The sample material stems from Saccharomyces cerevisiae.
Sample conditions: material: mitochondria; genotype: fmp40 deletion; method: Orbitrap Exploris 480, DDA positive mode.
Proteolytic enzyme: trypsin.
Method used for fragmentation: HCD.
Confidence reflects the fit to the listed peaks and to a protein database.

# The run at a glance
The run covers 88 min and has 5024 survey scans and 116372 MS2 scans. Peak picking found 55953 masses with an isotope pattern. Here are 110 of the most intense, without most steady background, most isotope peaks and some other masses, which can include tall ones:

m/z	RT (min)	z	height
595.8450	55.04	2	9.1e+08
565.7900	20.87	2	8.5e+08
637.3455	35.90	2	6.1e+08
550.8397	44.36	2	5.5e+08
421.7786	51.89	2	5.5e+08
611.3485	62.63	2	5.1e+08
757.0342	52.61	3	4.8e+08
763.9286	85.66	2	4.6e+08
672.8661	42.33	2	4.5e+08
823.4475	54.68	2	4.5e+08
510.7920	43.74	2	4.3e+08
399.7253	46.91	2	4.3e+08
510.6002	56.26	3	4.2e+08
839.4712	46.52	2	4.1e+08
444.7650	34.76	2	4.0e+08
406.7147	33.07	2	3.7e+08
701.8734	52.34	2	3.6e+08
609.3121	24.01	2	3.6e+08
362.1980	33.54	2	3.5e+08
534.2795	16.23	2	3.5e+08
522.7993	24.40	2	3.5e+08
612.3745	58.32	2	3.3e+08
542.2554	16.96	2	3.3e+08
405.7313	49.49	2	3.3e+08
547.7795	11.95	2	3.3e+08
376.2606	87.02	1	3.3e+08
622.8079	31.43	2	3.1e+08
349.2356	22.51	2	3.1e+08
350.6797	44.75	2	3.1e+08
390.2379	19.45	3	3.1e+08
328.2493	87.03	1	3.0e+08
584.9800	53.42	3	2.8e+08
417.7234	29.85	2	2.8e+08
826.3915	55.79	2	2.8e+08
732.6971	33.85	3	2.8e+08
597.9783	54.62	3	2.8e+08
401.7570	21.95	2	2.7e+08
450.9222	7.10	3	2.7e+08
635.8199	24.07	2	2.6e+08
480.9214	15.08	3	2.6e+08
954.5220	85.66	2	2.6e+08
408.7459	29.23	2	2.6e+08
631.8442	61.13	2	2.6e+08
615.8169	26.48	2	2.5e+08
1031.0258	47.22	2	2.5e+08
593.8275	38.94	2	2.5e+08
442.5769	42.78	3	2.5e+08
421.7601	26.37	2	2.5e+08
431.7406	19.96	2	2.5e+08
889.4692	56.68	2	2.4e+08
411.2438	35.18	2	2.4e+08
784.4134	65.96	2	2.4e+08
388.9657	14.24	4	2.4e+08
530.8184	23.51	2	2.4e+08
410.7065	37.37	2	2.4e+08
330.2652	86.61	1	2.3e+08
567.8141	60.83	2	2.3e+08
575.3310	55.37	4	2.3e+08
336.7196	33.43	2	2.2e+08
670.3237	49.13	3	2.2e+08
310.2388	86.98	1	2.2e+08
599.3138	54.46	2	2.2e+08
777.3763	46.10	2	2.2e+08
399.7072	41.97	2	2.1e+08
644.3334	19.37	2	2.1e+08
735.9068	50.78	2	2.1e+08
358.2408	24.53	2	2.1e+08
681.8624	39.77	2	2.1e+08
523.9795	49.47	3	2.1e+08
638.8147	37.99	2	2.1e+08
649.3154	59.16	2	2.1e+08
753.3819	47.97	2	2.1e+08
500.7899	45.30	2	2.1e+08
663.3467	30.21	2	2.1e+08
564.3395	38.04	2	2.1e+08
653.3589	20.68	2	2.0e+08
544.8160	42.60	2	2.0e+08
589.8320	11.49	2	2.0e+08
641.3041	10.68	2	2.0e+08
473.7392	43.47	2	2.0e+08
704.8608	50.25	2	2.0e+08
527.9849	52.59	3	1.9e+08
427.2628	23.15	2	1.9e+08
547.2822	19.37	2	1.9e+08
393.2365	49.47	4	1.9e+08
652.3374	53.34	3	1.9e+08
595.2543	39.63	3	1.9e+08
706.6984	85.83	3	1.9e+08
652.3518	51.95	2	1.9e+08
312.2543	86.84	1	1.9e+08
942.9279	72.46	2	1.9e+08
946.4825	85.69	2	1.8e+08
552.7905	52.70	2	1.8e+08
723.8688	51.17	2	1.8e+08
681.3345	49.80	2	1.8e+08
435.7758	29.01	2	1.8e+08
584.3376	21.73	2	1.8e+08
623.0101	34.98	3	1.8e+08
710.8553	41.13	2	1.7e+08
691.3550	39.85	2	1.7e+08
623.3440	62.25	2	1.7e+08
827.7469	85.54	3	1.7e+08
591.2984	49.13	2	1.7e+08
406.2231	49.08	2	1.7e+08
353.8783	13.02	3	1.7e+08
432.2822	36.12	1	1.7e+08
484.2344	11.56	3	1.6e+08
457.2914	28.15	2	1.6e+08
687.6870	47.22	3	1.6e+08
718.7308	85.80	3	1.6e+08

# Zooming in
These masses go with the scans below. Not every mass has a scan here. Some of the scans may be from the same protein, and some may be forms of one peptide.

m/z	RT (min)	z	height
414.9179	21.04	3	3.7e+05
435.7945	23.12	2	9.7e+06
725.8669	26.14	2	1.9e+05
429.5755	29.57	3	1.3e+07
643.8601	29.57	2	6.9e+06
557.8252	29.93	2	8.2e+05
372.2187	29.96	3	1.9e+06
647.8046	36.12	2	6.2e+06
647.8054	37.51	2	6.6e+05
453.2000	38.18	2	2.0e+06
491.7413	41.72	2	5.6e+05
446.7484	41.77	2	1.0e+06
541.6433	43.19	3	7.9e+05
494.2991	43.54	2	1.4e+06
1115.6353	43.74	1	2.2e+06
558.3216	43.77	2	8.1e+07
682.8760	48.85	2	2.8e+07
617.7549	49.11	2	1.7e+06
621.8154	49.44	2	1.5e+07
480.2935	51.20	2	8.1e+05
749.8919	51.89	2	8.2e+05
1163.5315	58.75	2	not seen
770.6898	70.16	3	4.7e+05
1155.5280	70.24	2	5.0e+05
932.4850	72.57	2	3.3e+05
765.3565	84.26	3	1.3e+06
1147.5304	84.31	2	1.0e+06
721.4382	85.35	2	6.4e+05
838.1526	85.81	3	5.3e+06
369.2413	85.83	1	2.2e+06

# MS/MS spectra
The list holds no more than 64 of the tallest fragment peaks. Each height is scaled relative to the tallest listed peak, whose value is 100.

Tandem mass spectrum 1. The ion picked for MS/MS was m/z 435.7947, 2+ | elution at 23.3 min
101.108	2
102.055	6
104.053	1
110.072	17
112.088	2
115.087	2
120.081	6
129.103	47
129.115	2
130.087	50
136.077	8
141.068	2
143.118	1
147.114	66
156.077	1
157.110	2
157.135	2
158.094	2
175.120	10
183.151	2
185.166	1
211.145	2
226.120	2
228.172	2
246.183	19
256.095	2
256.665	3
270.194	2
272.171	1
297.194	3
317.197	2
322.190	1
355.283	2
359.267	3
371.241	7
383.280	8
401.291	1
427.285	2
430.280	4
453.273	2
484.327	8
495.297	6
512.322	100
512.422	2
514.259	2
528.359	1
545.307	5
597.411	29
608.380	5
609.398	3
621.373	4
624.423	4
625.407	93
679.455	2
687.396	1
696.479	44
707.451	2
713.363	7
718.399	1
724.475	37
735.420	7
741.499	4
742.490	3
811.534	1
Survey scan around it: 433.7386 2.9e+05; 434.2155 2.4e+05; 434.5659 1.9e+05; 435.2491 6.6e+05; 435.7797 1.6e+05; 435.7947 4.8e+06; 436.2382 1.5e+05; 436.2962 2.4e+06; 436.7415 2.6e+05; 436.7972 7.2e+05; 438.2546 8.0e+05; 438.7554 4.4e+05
Peaks accounted for: 101.108 is imm K | 102.055 is imm E | 112.088 is imm R-NH3 | 129.103 is y1-H2O | 129.115 is a1 | 130.087 is y1-NH3 | 147.114 is y1 | 228.172 is y2-H2O | 246.183 is y2 | 256.665 is b4²⁺ | 270.194 is b2 | 355.283 is a3 | 359.267 is y3 | 383.280 is b3 | 427.285 is p-NH3²⁺ | 484.327 is a4 | 495.297 is b4-NH3 | 512.322 is b4 | 597.411 is a5 | 608.380 is b5-NH3 | 625.407 is b5 | 696.479 is a6 | 707.451 is b6-NH3 | 724.475 is b6
Potential peptides:
* RLIEIVK - 0.98
From: Small ribosomal subunit protein bS21m (MRP21, P38175) (or a close relative)

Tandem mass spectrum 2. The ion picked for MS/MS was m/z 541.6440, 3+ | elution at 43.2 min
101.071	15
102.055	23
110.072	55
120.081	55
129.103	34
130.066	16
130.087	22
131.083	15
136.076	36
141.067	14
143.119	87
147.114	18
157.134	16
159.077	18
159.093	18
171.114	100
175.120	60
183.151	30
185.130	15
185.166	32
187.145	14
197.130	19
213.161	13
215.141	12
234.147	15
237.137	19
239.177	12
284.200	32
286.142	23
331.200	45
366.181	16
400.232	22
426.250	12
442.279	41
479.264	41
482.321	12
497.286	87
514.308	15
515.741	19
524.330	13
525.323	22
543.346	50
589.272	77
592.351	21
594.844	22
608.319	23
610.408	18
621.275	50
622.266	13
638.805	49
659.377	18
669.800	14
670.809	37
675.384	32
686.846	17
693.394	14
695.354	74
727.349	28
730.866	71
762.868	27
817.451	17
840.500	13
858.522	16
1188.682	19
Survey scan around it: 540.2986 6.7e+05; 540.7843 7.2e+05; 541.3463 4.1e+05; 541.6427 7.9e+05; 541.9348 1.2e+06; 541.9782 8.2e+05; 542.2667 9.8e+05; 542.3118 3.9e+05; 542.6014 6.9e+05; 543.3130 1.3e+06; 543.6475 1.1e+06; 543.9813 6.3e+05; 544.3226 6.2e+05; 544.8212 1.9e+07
Peaks accounted for: 102.055 is imm E | 110.072 is imm H | 129.103 is y1-H2O | 130.087 is y1-NH3 | 147.114 is y1 | 234.147 is y2 | 237.137 is b2 | 331.200 is y3 | 366.181 is b3 | 479.264 is b4 | 592.351 is b5 | 659.377 is y7 | 675.384 is b6-H2O | 693.394 is b6 | 817.451 is y9
Potential peptides:
* HVEIITLGTGSALPSK - 0.99
From: Ribonuclease Z (TRZ1, P36159)

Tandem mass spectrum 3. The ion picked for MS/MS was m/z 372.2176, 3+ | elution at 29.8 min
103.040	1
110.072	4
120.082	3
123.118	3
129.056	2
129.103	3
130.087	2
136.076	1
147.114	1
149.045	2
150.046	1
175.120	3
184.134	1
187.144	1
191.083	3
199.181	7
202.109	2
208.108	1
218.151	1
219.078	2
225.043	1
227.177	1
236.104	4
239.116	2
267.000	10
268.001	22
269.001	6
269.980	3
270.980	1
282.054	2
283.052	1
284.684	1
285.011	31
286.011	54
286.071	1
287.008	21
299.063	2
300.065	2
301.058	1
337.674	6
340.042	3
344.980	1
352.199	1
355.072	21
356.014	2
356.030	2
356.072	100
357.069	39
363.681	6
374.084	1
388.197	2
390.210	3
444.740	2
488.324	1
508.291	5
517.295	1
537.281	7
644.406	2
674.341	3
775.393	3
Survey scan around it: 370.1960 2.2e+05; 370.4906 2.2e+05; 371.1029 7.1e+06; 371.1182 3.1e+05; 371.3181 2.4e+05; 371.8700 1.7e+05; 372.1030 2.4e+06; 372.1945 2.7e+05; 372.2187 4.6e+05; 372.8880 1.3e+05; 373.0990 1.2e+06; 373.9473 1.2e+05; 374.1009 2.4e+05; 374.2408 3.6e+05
Peaks accounted for: 110.072 is imm H | 120.082 is imm F | 175.120 is y1 | 199.181 is a2 | 227.177 is b2 | 337.674 is y5²⁺ | 388.197 is y6²⁺ | 390.210 is y3 | 444.740 is y7²⁺ | 537.281 is y4 | 674.341 is y5 | 775.393 is y6
Potential peptides:
* LILTHFSQR - 0.90
From: Ribonuclease Z (TRZ1, P36159)

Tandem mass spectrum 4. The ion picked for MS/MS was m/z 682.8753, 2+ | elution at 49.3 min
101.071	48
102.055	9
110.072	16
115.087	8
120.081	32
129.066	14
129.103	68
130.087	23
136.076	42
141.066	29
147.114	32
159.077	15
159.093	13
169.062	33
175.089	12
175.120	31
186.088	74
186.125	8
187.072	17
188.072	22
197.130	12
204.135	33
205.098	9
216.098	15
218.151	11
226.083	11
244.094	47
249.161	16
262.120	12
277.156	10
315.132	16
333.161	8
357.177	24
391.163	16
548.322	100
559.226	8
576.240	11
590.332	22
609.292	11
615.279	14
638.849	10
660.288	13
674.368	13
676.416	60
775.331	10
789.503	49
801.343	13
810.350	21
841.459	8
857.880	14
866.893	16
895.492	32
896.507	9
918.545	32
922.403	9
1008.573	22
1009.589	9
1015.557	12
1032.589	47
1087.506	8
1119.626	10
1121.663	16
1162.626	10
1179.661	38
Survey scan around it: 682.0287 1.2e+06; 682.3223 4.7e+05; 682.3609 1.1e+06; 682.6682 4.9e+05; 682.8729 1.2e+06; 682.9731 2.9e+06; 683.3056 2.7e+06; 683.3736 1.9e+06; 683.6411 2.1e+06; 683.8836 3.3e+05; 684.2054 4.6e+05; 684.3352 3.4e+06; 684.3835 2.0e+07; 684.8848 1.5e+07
Peaks accounted for: 101.071 is imm Q | 102.055 is imm E | 120.081 is imm F | 136.076 is imm Y | 169.062 is b2-NH3 | 175.120 is y1 | 186.088 is b2 | 216.098 is int(NE-CO) | 226.083 is int(NE-H2O) | 244.094 is int(NE) | 249.161 is int(YL-CO) | 262.120 is int(FN) | 277.156 is int(YL) | 333.161 is b3 | 357.177 is int(NEI) | 391.163 is int(FNE) | 548.322 is y4 | 576.240 is b5 | 590.332 is y9²⁺ | 676.416 is y5 | 789.503 is y6 | 918.545 is y7 | 1015.557 is y8-NH3 | 1032.589 is y8 | 1162.626 is y9-NH3 | 1179.661 is y9
Potential peptides:
* GQFNEIKPYLR - 0.99
From: Peroxiredoxin PRX1, mitochondrial (PRX1, P34227)

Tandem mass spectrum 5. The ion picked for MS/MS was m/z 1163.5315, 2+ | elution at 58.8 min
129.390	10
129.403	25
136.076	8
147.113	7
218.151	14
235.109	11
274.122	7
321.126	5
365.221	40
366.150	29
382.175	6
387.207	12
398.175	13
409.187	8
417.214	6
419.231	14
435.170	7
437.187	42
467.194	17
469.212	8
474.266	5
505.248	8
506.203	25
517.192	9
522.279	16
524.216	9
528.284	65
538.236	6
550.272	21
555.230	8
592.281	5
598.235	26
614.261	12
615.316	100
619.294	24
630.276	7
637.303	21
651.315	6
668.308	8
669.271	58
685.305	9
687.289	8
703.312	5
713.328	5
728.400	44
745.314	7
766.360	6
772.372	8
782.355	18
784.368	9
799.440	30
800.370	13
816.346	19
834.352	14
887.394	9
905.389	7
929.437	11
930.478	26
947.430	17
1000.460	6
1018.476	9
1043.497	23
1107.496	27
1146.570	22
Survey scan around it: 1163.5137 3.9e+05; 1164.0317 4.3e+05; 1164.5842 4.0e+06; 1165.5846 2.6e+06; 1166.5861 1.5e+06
Peaks accounted for: 517.192 is b5 | 630.276 is b6 | 1043.497 is y10-CH4SO | 1107.496 is y10
Potential peptides:
* TDNADILSM(ox)EIPVDMM(ox)QSAGR - 0.30
* TDNADILSM(ox)EIPVDM(ox)MQSAGR - 0.30
The doubt is over which residue is modified.
From: Small ribosomal subunit protein bS21m (MRP21, P38175), if the peptide is right

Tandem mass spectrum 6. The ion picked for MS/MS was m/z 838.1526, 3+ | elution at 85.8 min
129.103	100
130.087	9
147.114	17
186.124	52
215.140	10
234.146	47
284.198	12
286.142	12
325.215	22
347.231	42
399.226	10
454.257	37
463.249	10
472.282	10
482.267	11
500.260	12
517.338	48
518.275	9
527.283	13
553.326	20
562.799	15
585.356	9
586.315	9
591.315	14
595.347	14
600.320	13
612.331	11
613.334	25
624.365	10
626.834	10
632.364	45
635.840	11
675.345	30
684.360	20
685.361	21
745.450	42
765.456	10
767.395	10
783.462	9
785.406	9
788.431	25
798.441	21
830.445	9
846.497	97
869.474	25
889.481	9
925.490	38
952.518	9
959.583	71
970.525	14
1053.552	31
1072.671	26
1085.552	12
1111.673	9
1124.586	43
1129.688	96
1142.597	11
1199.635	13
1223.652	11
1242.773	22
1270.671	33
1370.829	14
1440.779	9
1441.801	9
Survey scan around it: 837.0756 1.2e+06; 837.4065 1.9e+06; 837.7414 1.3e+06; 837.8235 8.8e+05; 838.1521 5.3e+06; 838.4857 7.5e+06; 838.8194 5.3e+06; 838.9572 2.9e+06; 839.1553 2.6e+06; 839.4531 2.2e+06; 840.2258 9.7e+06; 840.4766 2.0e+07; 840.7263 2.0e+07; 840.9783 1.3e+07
Peaks accounted for: 129.103 is y1-H2O | 130.087 is y1-NH3 | 147.114 is y1 | 186.124 is b2 | 215.140 is int(LT) | 234.146 is y2 | 284.198 is int(VLA) | 286.142 is int(LDG) | 347.231 is y3 | 399.226 is int(LDGI) | 517.338 is y5 | 527.283 is b11-H2O²⁺ | 562.799 is b12-H2O²⁺ | 591.315 is b13-H2O²⁺ | 600.320 is b13²⁺ | 626.834 is b14-H2O²⁺ | 632.364 is y6 | 635.840 is b14²⁺ | 685.361 is b7 | 745.450 is y7 | 798.441 is b8 | 846.497 is y8 | 869.474 is b9 | 952.518 is b10-H2O | 959.583 is y9 | 970.525 is b10 | 1072.671 is y10 | 1111.673 is y11-H2O | 1129.688 is y11 | 1199.635 is b13 | 1242.773 is y12 | 1270.671 is b14 | 1370.829 is y14 | 1440.779 is b16
Potential peptides:
* GKPN(deam)STVLATTAGALGLLTLDGIISK - 0.90
From: Mitochondrial outer membrane protein OM14 (OM14, P38325)

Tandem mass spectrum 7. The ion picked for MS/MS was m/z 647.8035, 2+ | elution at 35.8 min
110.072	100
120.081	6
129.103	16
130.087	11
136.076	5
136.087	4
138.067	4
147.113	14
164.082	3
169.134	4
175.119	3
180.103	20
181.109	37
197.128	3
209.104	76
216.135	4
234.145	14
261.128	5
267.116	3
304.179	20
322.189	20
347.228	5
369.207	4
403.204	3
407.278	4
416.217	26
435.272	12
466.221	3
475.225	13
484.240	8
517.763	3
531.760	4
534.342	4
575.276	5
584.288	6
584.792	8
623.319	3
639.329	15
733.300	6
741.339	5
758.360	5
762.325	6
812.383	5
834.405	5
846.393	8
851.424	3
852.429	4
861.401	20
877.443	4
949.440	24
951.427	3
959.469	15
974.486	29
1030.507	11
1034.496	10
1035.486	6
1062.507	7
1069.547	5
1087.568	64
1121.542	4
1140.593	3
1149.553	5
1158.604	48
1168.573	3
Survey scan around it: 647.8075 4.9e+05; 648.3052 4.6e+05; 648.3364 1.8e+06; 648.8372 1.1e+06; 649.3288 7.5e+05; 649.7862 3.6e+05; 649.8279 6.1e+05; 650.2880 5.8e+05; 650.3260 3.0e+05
Peaks accounted for: no ion series assigned
Potential peptides: unidentified

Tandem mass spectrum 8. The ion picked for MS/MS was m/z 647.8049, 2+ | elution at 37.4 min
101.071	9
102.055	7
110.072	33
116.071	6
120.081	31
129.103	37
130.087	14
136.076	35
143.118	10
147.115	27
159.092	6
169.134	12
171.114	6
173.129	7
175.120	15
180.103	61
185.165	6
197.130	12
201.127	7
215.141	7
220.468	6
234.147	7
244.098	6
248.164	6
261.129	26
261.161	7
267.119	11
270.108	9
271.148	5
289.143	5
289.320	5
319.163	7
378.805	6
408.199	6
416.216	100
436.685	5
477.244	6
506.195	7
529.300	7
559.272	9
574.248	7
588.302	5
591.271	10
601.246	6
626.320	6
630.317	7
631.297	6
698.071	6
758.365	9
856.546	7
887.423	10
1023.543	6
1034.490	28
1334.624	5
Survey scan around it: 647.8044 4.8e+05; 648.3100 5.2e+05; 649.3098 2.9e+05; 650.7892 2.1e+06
Peaks accounted for: 102.055 is imm E | 120.081 is imm F | 129.103 is y1-H2O | 130.087 is y1-NH3 | 147.115 is y1 | 197.130 is b2-CH4SO | 261.129 is b2 | 270.108 is int(PGD) | 319.163 is y3 | 408.199 is b3 | 416.216 is y4 | 506.195 is int(FEN(deam)N) | 529.300 is y5 | 591.271 is y10²⁺ | 626.320 is y6-NH3 | 758.365 is y7 | 887.423 is y8 | 1034.490 is y9
Potential peptides:
* IM(ox)FEN(deam)NIPGDK - 0.65
* IM(ox)FENN(deam)IPGDK - 0.30
The doubt is over which residue is modified.
From: Small ribosomal subunit protein bS21m (MRP21, P38175)

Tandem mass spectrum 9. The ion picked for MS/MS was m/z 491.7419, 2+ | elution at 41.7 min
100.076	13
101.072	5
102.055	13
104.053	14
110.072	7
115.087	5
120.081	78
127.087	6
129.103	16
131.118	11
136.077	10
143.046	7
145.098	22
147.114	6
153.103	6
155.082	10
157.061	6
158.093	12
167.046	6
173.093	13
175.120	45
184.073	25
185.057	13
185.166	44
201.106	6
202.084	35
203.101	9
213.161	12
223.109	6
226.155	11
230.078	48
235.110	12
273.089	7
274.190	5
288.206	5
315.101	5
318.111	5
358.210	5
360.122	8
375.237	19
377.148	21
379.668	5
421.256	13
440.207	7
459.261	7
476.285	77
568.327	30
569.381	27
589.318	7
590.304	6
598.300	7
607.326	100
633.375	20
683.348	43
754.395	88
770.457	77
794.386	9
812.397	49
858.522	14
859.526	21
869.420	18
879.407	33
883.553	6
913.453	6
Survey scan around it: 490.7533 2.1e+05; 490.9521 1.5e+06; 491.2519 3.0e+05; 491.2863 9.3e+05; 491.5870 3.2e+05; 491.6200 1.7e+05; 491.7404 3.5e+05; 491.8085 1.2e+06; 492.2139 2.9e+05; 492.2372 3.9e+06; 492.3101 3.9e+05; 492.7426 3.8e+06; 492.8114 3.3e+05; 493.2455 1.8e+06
Peaks accounted for: 120.081 is imm F | 158.093 is y1-NH3 | 175.120 is y1 | 274.190 is y2 | 421.256 is y3 | 568.327 is y4 | 683.348 is y5 | 754.395 is y6
Potential peptides:
* NNADFFVR - 0.98
From: E4 ubiquitin-protein ligase UFD2 (UFD2, P54860)

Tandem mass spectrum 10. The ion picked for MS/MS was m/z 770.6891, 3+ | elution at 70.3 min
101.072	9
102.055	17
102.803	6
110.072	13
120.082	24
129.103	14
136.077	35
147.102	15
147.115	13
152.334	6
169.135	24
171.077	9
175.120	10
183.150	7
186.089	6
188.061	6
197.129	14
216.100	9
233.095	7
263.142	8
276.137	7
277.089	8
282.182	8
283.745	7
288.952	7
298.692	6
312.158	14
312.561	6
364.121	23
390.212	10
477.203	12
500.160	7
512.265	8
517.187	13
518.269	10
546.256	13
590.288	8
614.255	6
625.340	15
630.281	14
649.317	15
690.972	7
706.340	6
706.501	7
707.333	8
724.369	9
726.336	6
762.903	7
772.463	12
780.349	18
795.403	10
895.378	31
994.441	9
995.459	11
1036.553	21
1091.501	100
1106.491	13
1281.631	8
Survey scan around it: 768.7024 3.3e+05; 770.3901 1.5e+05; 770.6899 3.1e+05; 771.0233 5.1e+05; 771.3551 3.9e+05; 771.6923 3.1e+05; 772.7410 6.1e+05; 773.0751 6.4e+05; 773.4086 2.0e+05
Peaks accounted for: 101.072 is imm Q | 102.055 is imm E | 175.120 is y1 | 216.100 is int(SAG) | 312.158 is int(PVD) | 364.121 is int(SM(ox)E) | 390.212 is y4 | 477.203 is int(LSM(ox)E) | 500.160 is b5-NH3 | 517.187 is b5 | 518.269 is y5 | 546.256 is y10²⁺ | 630.281 is b6 | 649.317 is y6 | 726.336 is b7-NH3 | 780.349 is y7 | 895.378 is y8 | 994.441 is y9 | 1091.501 is y10
Potential peptides:
* TDNADILSM(ox)EIPVDMMQSAGR - 0.99
From: Small ribosomal subunit protein bS21m (MRP21, P38175)

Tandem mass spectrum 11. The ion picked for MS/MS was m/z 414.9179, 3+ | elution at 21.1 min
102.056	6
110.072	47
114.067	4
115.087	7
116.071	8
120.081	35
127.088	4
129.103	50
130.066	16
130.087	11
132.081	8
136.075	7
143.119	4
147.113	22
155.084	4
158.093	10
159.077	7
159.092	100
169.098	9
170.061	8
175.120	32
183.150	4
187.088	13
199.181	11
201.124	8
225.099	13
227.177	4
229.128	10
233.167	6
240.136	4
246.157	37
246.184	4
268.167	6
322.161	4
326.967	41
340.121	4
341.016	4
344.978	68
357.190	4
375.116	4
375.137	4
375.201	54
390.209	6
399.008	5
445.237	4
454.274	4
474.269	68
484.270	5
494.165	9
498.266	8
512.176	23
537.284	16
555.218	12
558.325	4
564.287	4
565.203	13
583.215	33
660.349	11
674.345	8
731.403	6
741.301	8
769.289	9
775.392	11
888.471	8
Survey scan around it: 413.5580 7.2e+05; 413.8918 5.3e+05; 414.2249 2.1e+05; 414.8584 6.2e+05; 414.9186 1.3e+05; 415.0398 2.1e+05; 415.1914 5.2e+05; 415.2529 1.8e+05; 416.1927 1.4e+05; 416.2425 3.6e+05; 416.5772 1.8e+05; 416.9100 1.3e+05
Relative to scan 3, the neutral mass is about 128.10 Da heavier. Shared peaks include that scan's y1, y3, y4, y5 and y6.
Peaks accounted for: 110.072 is imm H | 120.081 is imm F | 158.093 is y1-NH3 | 175.120 is y1 | 390.209 is y3 | 537.284 is y4 | 674.345 is y5 | 775.392 is y6 | 888.471 is y7
Potential peptides:
* KLILTHFSQR - 0.99
From: Ribonuclease Z (TRZ1, P36159)

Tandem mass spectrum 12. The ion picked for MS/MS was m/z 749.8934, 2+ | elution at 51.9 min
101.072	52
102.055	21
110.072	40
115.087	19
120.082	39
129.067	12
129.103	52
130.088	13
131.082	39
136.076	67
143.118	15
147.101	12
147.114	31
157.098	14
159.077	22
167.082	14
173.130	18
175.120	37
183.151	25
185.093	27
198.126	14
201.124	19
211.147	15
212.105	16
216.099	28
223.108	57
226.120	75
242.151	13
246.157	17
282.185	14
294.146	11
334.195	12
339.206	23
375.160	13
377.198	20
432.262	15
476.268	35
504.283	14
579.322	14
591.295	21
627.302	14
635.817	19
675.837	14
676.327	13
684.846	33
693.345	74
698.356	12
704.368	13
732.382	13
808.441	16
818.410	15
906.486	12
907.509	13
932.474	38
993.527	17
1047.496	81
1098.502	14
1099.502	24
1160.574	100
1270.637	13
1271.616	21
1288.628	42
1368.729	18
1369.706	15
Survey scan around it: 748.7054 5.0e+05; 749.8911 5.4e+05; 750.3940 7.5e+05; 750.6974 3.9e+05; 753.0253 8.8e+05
Peaks accounted for: 101.072 is imm Q | 175.120 is y1 | 183.151 is a2 | 211.147 is b2 | 246.157 is y2 | 339.206 is b3 | 377.198 is y3 | 476.268 is y4 | 591.295 is y5 | 635.817 is y11-H2O²⁺ | 693.345 is y12²⁺ | 704.368 is y6 | 818.410 is y7 | 932.474 is y8 | 1047.496 is y9 | 1160.574 is y10 | 1270.637 is y11-H2O | 1271.616 is y11-NH3 | 1288.628 is y11
Potential peptides:
* LPQLDNNIDVMAR - 0.99
From: Ribonuclease Z (TRZ1, P36159)

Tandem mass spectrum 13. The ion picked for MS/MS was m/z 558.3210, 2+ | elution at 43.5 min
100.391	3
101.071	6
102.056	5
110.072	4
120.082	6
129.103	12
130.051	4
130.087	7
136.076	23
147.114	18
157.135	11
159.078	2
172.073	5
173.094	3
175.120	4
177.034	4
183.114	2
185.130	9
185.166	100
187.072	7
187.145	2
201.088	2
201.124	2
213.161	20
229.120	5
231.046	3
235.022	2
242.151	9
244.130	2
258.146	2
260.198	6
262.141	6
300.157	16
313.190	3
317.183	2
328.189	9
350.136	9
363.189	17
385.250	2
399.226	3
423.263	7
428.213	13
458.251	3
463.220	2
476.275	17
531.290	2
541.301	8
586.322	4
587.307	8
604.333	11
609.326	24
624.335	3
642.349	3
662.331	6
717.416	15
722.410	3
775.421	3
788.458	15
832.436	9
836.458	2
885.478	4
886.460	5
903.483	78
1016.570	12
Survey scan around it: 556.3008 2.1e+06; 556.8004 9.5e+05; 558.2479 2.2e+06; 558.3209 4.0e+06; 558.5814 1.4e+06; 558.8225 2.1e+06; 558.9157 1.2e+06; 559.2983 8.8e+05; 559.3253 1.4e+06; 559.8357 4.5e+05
Peaks accounted for: 101.071 is imm Q | 129.103 is y1-H2O | 130.087 is y1-NH3 | 147.114 is y1 | 157.135 is int(AL-CO) | 159.078 is int(DA-CO) | 185.130 is int(AL) | 185.166 is a2 | 187.072 is int(DA) | 201.124 is int(ID-CO) | 213.161 is b2 | 229.120 is int(ID) | 242.151 is int(LQ) | 244.130 is y2-H2O | 262.141 is y2 | 300.157 is int(IDA) | 313.190 is int(ALQ) | 328.189 is b3 | 363.189 is y3 | 399.226 is b4 | 428.213 is int(DALQ) | 476.275 is y4 | 586.322 is y5-H2O | 587.307 is y5-NH3 | 604.333 is y5 | 717.416 is y6 | 788.458 is y7 | 885.478 is y8-H2O | 886.460 is y8-NH3 | 903.483 is y8 | 1016.570 is y9
Potential peptides:
* VIDALQLTDK - 0.99
From: Peroxiredoxin PRX1, mitochondrial (PRX1, P34227)
Probable co-eluting peptide: GNIGLMLNER (2+), giving 172.073 is b2 | 175.120 is y1 | 531.290 is y4 | 662.331 is y5 | 775.421 is y6 | 832.436 is y7

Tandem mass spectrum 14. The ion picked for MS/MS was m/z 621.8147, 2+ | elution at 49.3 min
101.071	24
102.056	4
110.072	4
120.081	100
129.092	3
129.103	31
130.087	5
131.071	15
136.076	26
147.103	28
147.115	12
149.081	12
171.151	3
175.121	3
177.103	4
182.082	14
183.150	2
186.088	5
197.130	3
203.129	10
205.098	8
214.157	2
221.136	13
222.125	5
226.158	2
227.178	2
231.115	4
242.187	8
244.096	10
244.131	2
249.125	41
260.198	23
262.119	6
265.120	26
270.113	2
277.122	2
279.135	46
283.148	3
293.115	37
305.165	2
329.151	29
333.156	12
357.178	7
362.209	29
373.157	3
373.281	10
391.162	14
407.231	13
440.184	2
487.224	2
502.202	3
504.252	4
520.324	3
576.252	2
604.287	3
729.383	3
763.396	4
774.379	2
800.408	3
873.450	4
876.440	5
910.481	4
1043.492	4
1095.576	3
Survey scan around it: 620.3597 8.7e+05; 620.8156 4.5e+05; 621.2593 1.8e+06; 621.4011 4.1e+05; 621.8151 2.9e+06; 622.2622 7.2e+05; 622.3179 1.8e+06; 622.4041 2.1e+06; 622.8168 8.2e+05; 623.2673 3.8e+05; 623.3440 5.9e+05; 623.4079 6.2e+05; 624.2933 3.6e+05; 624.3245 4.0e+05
Peaks accounted for: 101.071 is imm Q | 102.056 is imm E | 120.081 is imm F | 136.076 is imm Y | 177.103 is a2 | 182.082 is y1 | 205.098 is b2 | 279.135 is y2 | 305.165 is a3 | 333.156 is b3 | 357.178 is int(NEI) | 391.162 is int(FNE) | 407.231 is y3 | 763.396 is y6
Potential peptides:
* FGQFNEIKPY - 0.99
From: Peroxiredoxin PRX1, mitochondrial (PRX1, P34227)

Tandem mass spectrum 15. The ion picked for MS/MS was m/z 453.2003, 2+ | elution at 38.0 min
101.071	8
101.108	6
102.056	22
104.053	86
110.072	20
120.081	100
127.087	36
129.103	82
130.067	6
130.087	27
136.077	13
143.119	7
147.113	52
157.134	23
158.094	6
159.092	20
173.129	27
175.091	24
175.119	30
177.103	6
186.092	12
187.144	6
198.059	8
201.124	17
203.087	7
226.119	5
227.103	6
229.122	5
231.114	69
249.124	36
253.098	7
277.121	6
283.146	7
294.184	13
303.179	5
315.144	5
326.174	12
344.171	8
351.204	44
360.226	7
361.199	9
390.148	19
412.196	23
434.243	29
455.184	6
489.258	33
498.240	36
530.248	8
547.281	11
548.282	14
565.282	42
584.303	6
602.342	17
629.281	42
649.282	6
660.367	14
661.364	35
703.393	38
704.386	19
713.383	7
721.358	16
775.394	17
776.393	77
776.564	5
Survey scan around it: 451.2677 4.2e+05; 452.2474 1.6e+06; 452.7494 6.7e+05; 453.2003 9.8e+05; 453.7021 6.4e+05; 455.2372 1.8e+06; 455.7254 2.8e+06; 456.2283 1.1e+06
Peaks accounted for: 101.108 is imm K | 102.056 is a1 | 104.053 is imm M | 120.081 is imm F | 129.103 is y1-H2O | 130.087 is y1-NH3 | 147.113 is y1 | 249.124 is a2 | 277.121 is b2 | 283.146 is y5-CH4SO²⁺ | 294.184 is y2 | 315.144 is y5²⁺ | 351.204 is y3 | 390.148 is b3-H2O | 434.243 is y4-CH4SO | 498.240 is y4 | 565.282 is y5-CH4SO | 629.281 is y5
Potential peptides:
* EFMM(ox)GFK - 0.99
From: Small ribosomal subunit protein bS21m (MRP21, P38175)

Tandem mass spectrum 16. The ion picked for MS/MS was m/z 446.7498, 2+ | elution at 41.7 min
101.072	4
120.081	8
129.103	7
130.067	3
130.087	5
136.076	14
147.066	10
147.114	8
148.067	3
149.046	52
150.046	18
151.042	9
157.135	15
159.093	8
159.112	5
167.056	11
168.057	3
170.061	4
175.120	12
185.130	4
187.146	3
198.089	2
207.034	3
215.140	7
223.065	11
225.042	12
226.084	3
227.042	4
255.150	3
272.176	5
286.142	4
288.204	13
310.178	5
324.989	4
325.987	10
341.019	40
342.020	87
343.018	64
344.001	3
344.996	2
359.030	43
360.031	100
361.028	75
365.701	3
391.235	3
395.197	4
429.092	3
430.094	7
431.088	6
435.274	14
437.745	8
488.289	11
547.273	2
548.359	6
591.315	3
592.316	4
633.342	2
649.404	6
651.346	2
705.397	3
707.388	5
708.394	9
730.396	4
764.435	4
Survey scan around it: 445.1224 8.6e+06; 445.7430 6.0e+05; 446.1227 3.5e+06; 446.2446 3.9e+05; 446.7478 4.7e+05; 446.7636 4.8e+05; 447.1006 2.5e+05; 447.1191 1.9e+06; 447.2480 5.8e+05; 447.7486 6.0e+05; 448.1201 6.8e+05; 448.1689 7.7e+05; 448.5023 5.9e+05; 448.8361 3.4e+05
Peaks accounted for: 101.072 is a1 | 120.081 is imm F | 175.120 is y1 | 226.084 is b2-H2O | 288.204 is y2 | 435.274 is y3 | 437.745 is p-H2O²⁺ | 548.359 is y4 | 649.404 is y5 | 764.435 is y6
Potential peptides:
* QDTLFLR - 0.90
From: 2-dehydropantoate 2-reductase (PAN5, P38787)

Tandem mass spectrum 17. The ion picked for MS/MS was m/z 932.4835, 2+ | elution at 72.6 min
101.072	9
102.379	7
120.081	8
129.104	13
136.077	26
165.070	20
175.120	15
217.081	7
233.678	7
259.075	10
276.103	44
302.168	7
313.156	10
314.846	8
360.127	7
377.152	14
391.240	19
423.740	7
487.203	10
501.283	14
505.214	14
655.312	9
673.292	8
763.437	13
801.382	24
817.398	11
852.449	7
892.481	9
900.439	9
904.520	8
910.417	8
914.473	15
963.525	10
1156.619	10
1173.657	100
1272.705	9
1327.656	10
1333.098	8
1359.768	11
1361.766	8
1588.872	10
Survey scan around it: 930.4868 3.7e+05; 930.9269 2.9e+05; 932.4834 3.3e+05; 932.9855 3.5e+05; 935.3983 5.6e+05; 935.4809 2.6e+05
Peaks accounted for: 101.072 is imm Q | 120.081 is imm F | 129.104 is y1-H2O | 259.075 is b2-NH3 | 276.103 is b2 | 360.127 is b3-NH3 | 377.152 is b3 | 487.203 is b4-H2O | 505.214 is b4 | 673.292 is b6-H2O | 763.437 is y6 | 892.481 is y7 | 963.525 is y8 | 1156.619 is y10-NH3 | 1173.657 is y10 | 1272.705 is y11 | 1359.768 is y12 | 1588.872 is y14
Potential peptides:
* M(ox)QTQSVPLAEFNEILK - 0.99
From: Ribonuclease Z (TRZ1, P36159)

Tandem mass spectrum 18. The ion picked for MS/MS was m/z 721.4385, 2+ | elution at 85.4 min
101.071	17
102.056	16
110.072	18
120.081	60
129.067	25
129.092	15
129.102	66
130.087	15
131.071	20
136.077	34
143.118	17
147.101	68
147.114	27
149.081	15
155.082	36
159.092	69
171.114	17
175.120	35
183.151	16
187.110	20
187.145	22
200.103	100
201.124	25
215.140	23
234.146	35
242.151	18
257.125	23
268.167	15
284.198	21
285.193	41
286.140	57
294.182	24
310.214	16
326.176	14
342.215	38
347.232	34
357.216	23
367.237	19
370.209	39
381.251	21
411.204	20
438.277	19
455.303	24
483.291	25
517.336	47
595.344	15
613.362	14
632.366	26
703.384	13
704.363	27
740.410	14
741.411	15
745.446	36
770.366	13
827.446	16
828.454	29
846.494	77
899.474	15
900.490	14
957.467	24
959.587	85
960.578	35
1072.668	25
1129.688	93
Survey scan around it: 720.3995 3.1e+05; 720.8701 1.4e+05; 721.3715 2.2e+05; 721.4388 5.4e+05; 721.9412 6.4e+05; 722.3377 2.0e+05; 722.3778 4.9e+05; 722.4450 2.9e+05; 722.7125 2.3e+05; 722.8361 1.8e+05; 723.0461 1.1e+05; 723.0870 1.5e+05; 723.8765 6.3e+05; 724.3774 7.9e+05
Against scan 6, the neutral mass is about 1070.57 Da lighter. Shared peaks include scan 6's y3, y5, y6, y7, y8, y9, y10 and y11. Moved by the same mass: that scan's b13 to 129.067 (b2 here), b14 to 200.103 (b3 here), b16 to 370.209 (b5 here).
Peaks accounted for: 101.071 is a2 | 129.067 is b2 | 129.102 is y1-H2O | 130.087 is y1-NH3 | 147.114 is y1 | 200.103 is b3 | 234.146 is y2 | 242.151 is int(GAL) | 284.198 is int(LGL) | 286.140 is int(LDG) | 342.215 is a5 | 347.232 is y3 | 370.209 is b5 | 455.303 is a6 | 483.291 is b6 | 517.336 is y5 | 632.366 is y6 | 745.446 is y7 | 846.494 is y8 | 959.587 is y9 | 1072.668 is y10 | 1129.688 is y11
Potential peptides:
* AGALGLLTLDGIISK - 0.99
From: Mitochondrial outer membrane protein OM14 (OM14, P38325)

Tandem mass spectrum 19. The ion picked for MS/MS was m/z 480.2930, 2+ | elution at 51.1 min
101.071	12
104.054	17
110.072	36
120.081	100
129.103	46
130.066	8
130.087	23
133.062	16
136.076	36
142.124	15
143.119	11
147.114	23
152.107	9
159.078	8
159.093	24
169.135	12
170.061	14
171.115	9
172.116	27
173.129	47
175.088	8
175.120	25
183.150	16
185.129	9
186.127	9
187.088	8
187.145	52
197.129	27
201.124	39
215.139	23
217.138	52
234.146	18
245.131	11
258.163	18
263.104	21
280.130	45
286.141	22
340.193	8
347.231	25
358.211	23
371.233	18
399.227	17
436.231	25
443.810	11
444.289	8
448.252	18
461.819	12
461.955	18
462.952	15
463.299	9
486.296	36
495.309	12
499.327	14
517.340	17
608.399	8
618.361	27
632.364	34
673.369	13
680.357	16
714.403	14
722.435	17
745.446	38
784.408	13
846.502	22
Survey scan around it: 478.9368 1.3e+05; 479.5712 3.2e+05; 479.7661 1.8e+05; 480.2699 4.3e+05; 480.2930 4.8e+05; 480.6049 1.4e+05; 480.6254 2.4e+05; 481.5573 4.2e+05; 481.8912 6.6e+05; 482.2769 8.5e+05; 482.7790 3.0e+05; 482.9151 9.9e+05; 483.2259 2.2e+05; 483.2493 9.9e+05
Against scan 18, this peptide measures about 482.29 Da lighter. Shared peaks include scan 18's y1, y2, y3, y5, y6, y7 and y8.
Peaks accounted for: 129.103 is y1-H2O | 130.087 is y1-NH3 | 147.114 is y1 | 187.145 is a2 | 197.129 is b2-H2O | 215.139 is b2 | 234.146 is y2 | 286.141 is int(LDG) | 347.231 is y3 | 371.233 is int(GIIS) | 399.227 is int(LDGI) | 499.327 is y5-H2O | 517.340 is y5 | 632.364 is y6 | 745.446 is y7 | 846.502 is y8
Potential peptides:
* LTLDGIISK - 0.99
From: Mitochondrial outer membrane protein OM14 (OM14, P38325)

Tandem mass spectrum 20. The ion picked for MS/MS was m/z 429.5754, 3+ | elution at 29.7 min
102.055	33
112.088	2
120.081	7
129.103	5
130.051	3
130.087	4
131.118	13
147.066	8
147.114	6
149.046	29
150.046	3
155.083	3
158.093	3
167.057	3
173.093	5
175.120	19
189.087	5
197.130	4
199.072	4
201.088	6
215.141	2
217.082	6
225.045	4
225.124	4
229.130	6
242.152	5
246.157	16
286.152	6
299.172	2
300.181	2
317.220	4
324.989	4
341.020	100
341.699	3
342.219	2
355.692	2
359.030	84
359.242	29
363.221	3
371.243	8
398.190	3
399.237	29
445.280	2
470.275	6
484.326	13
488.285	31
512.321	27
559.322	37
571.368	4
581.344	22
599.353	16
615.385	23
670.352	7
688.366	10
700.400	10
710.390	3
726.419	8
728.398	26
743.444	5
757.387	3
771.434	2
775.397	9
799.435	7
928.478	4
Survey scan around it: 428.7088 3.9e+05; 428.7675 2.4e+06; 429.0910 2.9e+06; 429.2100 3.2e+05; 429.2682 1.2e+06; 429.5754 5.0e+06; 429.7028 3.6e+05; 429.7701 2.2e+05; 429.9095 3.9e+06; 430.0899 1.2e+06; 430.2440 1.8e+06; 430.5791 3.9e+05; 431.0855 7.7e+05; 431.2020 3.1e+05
Peaks accounted for: 102.055 is imm E | 112.088 is imm R-NH3 | 158.093 is y1-NH3 | 173.093 is int(EA-CO) | 175.120 is y1 | 189.087 is int(SE-CO) | 199.072 is int(SE-H2O) | 201.088 is int(EA) | 217.082 is int(SE) | 229.130 is y2-NH3 | 246.157 is y2 | 286.152 is b2 | 300.181 is b5²⁺ | 342.219 is y3-NH3 | 359.242 is y3 | 371.243 is a3 | 399.237 is b3 | 470.275 is y4-H2O | 484.326 is a4 | 488.285 is y4 | 512.321 is b4 | 559.322 is y5 | 581.344 is b5-H2O | 599.353 is b5 | 670.352 is y6-H2O | 688.366 is y6 | 700.400 is a6 | 710.390 is b6-H2O | 728.398 is b6 | 757.387 is y7-H2O | 771.434 is a7 | 775.397 is y7 | 799.435 is b7 | 928.478 is b8
Potential peptides:
* RELLSEAEIAR - 0.99
From: Small ribosomal subunit protein bS21m (MRP21, P38175)
Probable co-eluting peptide: LQGLQGLK (2+), giving 147.114 is y1 | 242.152 is b2 | 299.172 is b3 | 317.220 is y3 | 445.280 is y4 | 615.385 is y6 | 743.444 is y7

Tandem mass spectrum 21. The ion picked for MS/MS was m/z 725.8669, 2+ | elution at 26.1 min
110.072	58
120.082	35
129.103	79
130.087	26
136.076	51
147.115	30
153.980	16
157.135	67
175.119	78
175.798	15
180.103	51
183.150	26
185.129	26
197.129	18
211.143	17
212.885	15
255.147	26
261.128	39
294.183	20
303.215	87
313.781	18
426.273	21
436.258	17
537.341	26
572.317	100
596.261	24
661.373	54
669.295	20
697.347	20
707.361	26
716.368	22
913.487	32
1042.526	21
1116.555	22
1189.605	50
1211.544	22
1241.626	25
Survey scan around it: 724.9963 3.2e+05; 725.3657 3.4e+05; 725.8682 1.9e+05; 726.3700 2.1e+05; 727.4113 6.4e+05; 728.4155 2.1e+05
Peaks accounted for: 120.082 is imm F | 175.119 is y1 | 197.129 is b2-CH4SO | 261.128 is b2 | 303.215 is y2 | 572.317 is y5 | 913.487 is y8 | 1042.526 is y9 | 1189.605 is y10
Potential peptides:
* IM(ox)FENNIPGDKR via the M+1 peak - 0.99
From: Small ribosomal subunit protein bS21m (MRP21, P38175)

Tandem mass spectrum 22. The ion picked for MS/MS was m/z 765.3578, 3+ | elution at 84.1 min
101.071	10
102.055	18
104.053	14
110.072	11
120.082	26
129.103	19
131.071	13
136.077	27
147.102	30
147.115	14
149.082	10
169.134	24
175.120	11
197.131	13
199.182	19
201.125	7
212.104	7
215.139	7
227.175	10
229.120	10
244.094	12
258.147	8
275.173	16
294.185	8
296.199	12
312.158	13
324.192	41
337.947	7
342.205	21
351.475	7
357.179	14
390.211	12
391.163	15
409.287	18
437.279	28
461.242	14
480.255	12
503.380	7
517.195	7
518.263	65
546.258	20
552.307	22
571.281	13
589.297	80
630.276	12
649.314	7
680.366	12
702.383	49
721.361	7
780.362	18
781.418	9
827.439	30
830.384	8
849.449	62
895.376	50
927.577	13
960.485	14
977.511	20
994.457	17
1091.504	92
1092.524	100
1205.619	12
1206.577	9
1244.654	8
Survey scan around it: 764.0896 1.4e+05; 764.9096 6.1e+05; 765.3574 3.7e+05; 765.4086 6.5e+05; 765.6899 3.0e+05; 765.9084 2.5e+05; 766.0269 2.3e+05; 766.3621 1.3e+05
Compared with scan 10, this peptide measures about 15.99 Da lighter. The peaks in common include scan 10's y4, y5, y6, y7, y8, y9, y10 and y10²⁺.
Peaks accounted for: 101.071 is imm Q | 102.055 is imm E | 104.053 is imm M | 175.120 is y1 | 312.158 is int(PVD) | 342.205 is int(DIL) | 390.211 is y4 | 517.195 is b5 | 518.263 is y5 | 546.258 is y10²⁺ | 630.276 is b6 | 649.314 is y6 | 780.362 is y7 | 830.384 is b8 | 895.376 is y8 | 994.457 is y9 | 1091.504 is y10
Potential peptides:
* TDNADILSMEIPVDMMQSAGR - 0.99
From: Small ribosomal subunit protein bS21m (MRP21, P38175)

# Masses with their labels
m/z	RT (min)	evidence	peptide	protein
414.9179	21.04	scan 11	KLILTHFSQR	TRZ1
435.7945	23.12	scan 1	RLIEIVK	MRP21 (or a close relative)
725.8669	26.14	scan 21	IM(ox)FENNIPGDKR via the M+1 peak	MRP21
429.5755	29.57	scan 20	RELLSEAEIAR	MRP21
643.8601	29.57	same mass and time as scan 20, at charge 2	RELLSEAEIAR	MRP21
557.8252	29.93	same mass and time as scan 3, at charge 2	LILTHFSQR	TRZ1
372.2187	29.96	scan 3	LILTHFSQR	TRZ1
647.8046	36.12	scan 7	not assigned	-
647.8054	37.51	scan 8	IM(ox)FEN(deam)NIPGDK (site uncertain)	MRP21
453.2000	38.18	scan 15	EFMM(ox)GFK	MRP21
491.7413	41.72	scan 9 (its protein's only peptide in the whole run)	NNADFFVR	UFD2 (rests on one peptide)
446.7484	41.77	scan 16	QDTLFLR	PAN5
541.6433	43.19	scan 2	HVEIITLGTGSALPSK	TRZ1
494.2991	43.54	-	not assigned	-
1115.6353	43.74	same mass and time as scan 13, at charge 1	VIDALQLTDK	PRX1
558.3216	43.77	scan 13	VIDALQLTDK	PRX1
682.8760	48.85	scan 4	GQFNEIKPYLR	PRX1
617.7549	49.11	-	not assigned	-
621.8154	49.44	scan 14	FGQFNEIKPY	PRX1
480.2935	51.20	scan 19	LTLDGIISK	OM14
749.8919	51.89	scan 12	LPQLDNNIDVMAR	TRZ1
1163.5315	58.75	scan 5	TDNADILSM(ox)EIPVDMM(ox)QSAGR (only a guess)	MRP21, if the peptide is right
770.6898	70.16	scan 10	TDNADILSM(ox)EIPVDMMQSAGR	MRP21
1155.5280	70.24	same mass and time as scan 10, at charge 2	TDNADILSM(ox)EIPVDMMQSAGR	MRP21
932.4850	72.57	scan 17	M(ox)QTQSVPLAEFNEILK	TRZ1
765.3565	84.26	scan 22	TDNADILSMEIPVDMMQSAGR	MRP21
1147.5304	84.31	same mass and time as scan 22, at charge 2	TDNADILSMEIPVDMMQSAGR	MRP21
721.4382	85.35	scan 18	AGALGLLTLDGIISK	OM14
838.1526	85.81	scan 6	GKPN(deam)STVLATTAGALGLLTLDGIISK	OM14
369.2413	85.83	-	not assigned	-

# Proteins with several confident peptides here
- Scans 1, 8, 10, 15, 20, 21 and 22: 6 peptides of Small ribosomal subunit protein bS21m (MRP21, P38175). These scans cover residues 56-76, 80-90, 123-134 and 157-170 of its 177 residues. 1 of the peptides could also come from a close relative. Scan 5 may belong here too.
- Scans 2, 3, 11, 12 and 17: 5 peptides of Ribonuclease Z (TRZ1, P36159). These scans cover residues 465-480, 611-626, 754-763 and 767-779 of its 838 residues.
- Scans 4, 13 and 14: 3 peptides of Peroxiredoxin PRX1, mitochondrial (PRX1, P34227). These scans cover residues 206-215 and 245-256 of its 261 residues.
- Scans 6, 18 and 19: 3 peptides of Mitochondrial outer membrane protein OM14 (OM14, P38325). These scans cover residues 100-125 of its 134 residues.